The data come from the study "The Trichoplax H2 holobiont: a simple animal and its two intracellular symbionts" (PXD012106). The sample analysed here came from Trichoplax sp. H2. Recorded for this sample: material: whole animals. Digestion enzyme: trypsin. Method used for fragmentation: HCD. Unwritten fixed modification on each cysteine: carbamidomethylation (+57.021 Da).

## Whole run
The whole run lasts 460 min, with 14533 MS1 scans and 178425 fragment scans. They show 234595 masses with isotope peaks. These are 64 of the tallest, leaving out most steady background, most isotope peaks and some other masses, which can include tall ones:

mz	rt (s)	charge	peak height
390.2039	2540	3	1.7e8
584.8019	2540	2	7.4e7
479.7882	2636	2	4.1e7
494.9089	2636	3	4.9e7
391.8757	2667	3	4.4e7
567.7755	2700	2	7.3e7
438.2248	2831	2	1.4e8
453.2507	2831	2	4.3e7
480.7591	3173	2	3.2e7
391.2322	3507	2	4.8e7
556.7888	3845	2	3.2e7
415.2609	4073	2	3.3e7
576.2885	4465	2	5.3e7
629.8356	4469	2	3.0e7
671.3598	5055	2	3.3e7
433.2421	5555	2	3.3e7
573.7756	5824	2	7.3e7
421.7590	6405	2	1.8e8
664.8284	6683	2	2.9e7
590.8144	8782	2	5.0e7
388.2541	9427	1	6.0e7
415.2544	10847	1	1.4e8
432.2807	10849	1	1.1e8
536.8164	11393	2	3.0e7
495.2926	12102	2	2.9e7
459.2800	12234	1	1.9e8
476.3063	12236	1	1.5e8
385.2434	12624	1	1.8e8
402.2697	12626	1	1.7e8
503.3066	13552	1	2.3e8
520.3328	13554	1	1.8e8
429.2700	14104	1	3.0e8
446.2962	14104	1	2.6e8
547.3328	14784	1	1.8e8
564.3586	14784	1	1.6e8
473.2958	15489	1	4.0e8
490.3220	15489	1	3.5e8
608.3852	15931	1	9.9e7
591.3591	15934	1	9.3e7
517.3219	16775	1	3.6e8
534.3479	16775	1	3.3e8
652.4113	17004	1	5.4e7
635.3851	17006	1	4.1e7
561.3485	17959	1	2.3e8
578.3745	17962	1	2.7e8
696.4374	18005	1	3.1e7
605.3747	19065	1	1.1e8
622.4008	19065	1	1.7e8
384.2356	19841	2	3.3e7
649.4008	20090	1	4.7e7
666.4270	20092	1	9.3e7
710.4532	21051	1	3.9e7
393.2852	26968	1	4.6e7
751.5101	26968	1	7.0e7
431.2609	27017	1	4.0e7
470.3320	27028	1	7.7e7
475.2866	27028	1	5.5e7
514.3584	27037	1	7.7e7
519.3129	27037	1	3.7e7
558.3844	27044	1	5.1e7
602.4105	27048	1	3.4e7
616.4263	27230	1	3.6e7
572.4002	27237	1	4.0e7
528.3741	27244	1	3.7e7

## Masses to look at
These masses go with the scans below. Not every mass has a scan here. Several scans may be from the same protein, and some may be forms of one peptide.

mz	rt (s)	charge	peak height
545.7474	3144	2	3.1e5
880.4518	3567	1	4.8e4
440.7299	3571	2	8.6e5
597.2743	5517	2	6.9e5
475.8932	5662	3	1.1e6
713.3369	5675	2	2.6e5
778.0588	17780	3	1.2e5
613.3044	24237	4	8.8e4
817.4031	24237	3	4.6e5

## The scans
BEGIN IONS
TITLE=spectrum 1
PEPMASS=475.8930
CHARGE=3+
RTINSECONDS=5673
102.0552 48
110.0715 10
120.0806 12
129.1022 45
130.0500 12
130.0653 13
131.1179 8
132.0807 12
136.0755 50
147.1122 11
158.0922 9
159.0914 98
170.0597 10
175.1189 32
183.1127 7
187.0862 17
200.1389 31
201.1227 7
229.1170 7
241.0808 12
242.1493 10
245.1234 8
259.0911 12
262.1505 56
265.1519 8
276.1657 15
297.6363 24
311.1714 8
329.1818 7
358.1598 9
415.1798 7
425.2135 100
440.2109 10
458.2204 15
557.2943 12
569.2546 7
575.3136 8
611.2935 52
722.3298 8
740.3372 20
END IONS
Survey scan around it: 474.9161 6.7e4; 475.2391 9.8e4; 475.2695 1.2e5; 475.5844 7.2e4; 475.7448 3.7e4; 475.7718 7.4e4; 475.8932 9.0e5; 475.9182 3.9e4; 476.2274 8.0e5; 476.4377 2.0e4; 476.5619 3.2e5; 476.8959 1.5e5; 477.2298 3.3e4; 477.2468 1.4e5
Fragment ions: 102.0552 (Imm-E), 136.0755 (Imm-Y), 158.0922 (y1-NH3), 159.0914 (Imm-W), 175.1189 (y1), 183.1127 (b2-NH3), 200.1389 (b2), 201.1227 (EV-CO internal), 229.1170 (EV internal), 241.0808 (EE-H2O internal), 245.1234 (y2-NH3), 259.0911 (EE internal), 262.1505 (y2), 297.6363 (y4-NH3++), 311.1714 (b3-H2O), 329.1818 (b3), 358.1598 (EEV internal), 425.2135 (y3), 440.2109 (b4-H2O), 458.2204 (b4), 557.2943 (b5), 611.2935 (y4), 722.3298 (y5-H2O), 740.3372 (y5)
Proposed peptides:
  AKEEVEEWYSR (prob. 0.99)
Source protein: Clathrin light chain (TRIADDRAFT_63622, B3RNA5, Trichoplax adhaerens)

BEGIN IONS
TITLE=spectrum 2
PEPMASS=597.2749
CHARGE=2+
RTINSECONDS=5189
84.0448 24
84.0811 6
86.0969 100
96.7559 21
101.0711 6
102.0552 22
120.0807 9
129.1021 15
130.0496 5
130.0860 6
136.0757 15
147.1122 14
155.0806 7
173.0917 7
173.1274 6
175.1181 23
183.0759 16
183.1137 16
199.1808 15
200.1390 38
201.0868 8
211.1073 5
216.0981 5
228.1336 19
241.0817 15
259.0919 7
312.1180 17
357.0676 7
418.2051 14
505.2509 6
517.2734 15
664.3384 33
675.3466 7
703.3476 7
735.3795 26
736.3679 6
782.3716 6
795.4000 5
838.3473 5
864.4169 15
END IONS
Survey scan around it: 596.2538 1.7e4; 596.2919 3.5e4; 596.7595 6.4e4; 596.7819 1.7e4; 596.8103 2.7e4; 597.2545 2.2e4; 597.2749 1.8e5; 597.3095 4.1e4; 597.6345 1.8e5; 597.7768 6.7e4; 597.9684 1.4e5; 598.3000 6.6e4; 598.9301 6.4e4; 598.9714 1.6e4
Fragment ions: 84.0448 (Imm-E-H2O), 102.0552 (a1), 120.0807 (Imm-F), 173.0917 (a2), 175.1181 (y1), 183.0759 (b2-H2O), 201.0868 (b2), 312.1180 (b3-H2O), 418.2051 (y3), 517.2734 (y4), 664.3384 (y5), 735.3795 (y6), 864.4169 (y7)
Proposed peptides:
  EAEEAFVNER (prob. 0.99)
Source protein: Clathrin light chain (TRIADDRAFT_63622, B3RNA5, Trichoplax adhaerens)

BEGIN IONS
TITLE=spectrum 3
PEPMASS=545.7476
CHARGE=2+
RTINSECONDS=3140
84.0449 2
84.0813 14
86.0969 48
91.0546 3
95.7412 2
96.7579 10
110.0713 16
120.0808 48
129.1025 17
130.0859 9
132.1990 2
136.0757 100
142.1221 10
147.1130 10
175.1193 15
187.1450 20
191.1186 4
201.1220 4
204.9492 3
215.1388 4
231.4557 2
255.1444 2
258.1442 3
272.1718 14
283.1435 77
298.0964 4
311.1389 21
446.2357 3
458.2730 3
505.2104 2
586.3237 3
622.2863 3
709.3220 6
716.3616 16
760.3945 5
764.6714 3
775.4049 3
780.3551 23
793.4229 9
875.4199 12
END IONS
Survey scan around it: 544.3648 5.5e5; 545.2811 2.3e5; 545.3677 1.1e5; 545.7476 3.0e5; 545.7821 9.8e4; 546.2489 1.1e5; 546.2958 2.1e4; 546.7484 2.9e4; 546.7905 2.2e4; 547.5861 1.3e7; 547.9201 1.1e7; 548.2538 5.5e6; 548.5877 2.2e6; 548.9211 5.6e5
Fragment ions: 84.0449 (Imm-E-H2O), 84.0813 (Imm-K-NH3), 120.0808 (Imm-F), 129.1025 (y1-H2O), 130.0859 (y1-NH3), 136.0757 (Imm-Y), 147.1130 (y1), 258.1442 (y2-NH3), 283.1435 (a2), 311.1389 (b2), 622.2863 (y5), 709.3220 (y6), 716.3616 (y7-CH4SO), 780.3551 (y7)
Proposed peptides:
  YFASEM(+15.99)AQK (prob. 0.98)
Source protein: Short/branched chain specific acyl-CoA dehydrogenase, mitochondrial (TRIADDRAFT_58518, B3S2X4, Trichoplax adhaerens)

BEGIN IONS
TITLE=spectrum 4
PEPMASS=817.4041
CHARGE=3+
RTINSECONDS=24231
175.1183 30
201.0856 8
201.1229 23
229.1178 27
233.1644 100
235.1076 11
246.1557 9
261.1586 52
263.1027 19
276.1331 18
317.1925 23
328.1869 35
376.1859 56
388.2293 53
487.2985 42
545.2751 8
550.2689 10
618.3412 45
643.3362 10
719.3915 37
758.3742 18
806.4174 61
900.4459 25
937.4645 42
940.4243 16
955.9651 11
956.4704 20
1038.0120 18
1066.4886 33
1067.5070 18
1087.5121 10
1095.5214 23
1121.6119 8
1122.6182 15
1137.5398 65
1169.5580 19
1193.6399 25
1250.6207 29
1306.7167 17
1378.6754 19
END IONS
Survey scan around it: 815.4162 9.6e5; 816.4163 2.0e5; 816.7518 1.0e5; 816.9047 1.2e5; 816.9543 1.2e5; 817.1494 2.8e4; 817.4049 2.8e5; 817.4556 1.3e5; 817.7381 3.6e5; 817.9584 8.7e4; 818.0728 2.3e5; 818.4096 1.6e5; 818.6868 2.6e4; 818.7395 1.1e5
Fragment ions: 175.1183 (y1), 201.0856 (AE internal), 233.1644 (a2), 235.1076 (FD-CO internal), 246.1557 (y2), 261.1586 (b2), 263.1027 (FD internal), 276.1331 (FQ internal), 317.1925 (y3), 376.1859 (b3), 388.2293 (y4), 487.2985 (y5), 618.3412 (y6), 719.3915 (y7), 758.3742 (y14++), 806.4174 (y8), 900.4459 (y17++), 937.4645 (y9), 955.9651 (y18-NH3++), 956.4704 (y18-NH3++ isotope), 1038.0120 (y19++), 1066.4886 (y10), 1067.5070 (b19++), 1095.5214 (y20++), 1137.5398 (y11), 1250.6207 (y12), 1378.6754 (y13)
Proposed peptides:
  IFDFQGVQHQIAEMSTMVAAAR (prob. 0.99)
Source protein: Short/branched chain specific acyl-CoA dehydrogenase, mitochondrial (TRIADDRAFT_58518, B3S2X4, Trichoplax adhaerens)

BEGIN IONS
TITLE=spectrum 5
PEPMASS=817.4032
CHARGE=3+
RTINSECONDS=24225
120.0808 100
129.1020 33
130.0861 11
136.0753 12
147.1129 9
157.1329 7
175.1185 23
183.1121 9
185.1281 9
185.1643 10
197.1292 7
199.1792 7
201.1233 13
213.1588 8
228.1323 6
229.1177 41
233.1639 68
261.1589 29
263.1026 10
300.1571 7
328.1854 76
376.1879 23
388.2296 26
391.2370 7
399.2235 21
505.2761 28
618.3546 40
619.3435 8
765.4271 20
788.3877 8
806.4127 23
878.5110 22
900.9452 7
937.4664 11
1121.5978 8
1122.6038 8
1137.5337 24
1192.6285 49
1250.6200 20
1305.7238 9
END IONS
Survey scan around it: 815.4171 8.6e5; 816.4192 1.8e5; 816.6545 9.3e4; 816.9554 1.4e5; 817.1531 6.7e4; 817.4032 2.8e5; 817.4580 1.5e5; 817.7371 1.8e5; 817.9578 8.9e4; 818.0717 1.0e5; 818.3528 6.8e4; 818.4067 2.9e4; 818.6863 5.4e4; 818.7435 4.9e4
The same precursor as scan 4 and at about the same time. Recurring here: that scan's b2, b3, y1, y4, y8, y9, y11 and y12.
Fragment ions: 120.0808 (Imm-F), 157.1329 (IA-CO internal), 175.1185 (y1), 185.1281 (IA internal), 228.1323 (VQ internal), 233.1639 (a2), 261.1589 (b2), 263.1026 (FD internal), 376.1879 (b3), 388.2296 (y4), 806.4127 (y8), 937.4664 (y9), 1137.5337 (y11), 1250.6200 (y12)
Proposed peptides:
  IFDFQGVQHQIAEMSTMVAAAR (prob. 0.90)
Source protein: Short/branched chain specific acyl-CoA dehydrogenase, mitochondrial (TRIADDRAFT_58518, B3S2X4, Trichoplax adhaerens)

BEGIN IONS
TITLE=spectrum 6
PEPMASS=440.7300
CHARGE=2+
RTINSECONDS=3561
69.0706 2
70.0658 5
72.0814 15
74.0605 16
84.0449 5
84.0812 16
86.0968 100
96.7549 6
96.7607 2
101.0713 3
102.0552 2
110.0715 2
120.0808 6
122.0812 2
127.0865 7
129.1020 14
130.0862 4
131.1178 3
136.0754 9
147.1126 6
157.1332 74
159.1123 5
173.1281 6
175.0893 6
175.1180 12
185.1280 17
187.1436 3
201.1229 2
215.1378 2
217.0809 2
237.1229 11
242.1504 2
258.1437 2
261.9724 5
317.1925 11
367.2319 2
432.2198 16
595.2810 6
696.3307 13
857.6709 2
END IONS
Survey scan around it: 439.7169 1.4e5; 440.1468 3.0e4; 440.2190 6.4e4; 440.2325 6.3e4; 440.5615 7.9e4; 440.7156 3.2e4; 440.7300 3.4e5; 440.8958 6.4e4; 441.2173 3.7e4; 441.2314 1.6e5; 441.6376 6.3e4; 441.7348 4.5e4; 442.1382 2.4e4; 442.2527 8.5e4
Fragment ions: 74.0605 (Imm-T), 86.0968 (Imm-L/I), 136.0754 (Imm-Y), 157.1332 (a2), 175.1180 (y1), 185.1280 (b2), 187.1436 (IT-CO internal), 215.1378 (IT internal), 317.1925 (y3), 432.2198 (y4), 595.2810 (y5), 696.3307 (y6)
Proposed peptides:
  AITYDAAR (prob. 0.99)
Source protein: Short/branched chain specific acyl-CoA dehydrogenase, mitochondrial (TRIADDRAFT_58518, B3S2X4, Trichoplax adhaerens)

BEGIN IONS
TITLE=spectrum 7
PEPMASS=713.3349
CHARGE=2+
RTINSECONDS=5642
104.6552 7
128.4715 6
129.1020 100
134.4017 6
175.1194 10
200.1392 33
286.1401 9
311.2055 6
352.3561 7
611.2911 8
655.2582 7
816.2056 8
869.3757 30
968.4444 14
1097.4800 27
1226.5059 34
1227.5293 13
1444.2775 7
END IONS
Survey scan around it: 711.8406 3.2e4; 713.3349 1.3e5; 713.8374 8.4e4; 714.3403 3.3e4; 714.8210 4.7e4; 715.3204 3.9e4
Same neutral mass as scan 1, at another charge. Shared peaks include that scan's b2, y1 and y4.
Fragment ions: 175.1194 (y1), 200.1392 (b2), 611.2911 (y4), 869.3757 (y6), 968.4444 (y7), 1097.4800 (y8)
Proposed peptides:
  AKEEVEEWYSR (prob. 0.99)
Source protein: Clathrin light chain (TRIADDRAFT_63622, B3RNA5, Trichoplax adhaerens)

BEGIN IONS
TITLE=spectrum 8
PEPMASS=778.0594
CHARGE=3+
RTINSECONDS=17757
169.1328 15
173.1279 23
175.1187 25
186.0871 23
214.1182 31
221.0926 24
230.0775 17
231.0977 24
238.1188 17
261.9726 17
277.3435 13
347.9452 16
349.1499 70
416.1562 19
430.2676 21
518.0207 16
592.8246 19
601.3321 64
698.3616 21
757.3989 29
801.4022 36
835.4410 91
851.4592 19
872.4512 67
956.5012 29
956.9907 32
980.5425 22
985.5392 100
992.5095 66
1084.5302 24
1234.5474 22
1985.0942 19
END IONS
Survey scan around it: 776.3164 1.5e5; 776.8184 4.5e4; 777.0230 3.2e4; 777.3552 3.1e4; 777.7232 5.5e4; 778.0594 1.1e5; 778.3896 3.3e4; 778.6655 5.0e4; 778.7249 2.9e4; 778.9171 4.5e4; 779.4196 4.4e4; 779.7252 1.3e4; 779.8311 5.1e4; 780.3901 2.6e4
Fragment ions: 173.1279 (a2), 175.1187 (y1), 601.3321 (y5), 801.4022 (y7), 872.4512 (y8), 985.5392 (y9)
Proposed peptides:
  TVDPYADVAEADVIAAEPESIR isolated at M+1 (prob. 0.60)
Source protein: Clathrin light chain (TRIADDRAFT_63622, B3RNA5, Trichoplax adhaerens), if the peptide is right

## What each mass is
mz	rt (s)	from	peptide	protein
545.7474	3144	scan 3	YFASEM(+15.99)AQK	Short/branched chain specific acyl-CoA dehydrogenase, mitochondrial (B3S2X4)
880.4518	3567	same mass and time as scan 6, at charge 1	AITYDAAR	Short/branched chain specific acyl-CoA dehydrogenase, mitochondrial (B3S2X4)
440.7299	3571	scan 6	AITYDAAR	Short/branched chain specific acyl-CoA dehydrogenase, mitochondrial (B3S2X4)
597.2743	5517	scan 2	EAEEAFVNER	Clathrin light chain (B3RNA5)
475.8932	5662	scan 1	AKEEVEEWYSR	Clathrin light chain (B3RNA5)
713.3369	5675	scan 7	AKEEVEEWYSR	Clathrin light chain (B3RNA5)
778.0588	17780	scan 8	TVDPYADVAEADVIAAEPESIR isolated at M+1 (uncertain)	Clathrin light chain (B3RNA5), if the peptide is right
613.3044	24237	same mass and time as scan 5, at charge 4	IFDFQGVQHQIAEMSTMVAAAR	Short/branched chain specific acyl-CoA dehydrogenase, mitochondrial (B3S2X4)
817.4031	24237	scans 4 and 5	IFDFQGVQHQIAEMSTMVAAAR	Short/branched chain specific acyl-CoA dehydrogenase, mitochondrial (B3S2X4)

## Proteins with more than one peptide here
- Scans 1, 2 and 7: 2 peptides of Clathrin light chain (TRIADDRAFT_63622, B3RNA5, Trichoplax adhaerens). These scans cover residues 91-101 and 115-124 of its 180 residues. Scan 8 may belong here too.
- Scans 3, 4, 5 and 6: 3 peptides of Short/branched chain specific acyl-CoA dehydrogenase, mitochondrial (TRIADDRAFT_58518, B3S2X4, Trichoplax adhaerens). These scans cover residues 264-293 and 310-318 of its 370 residues.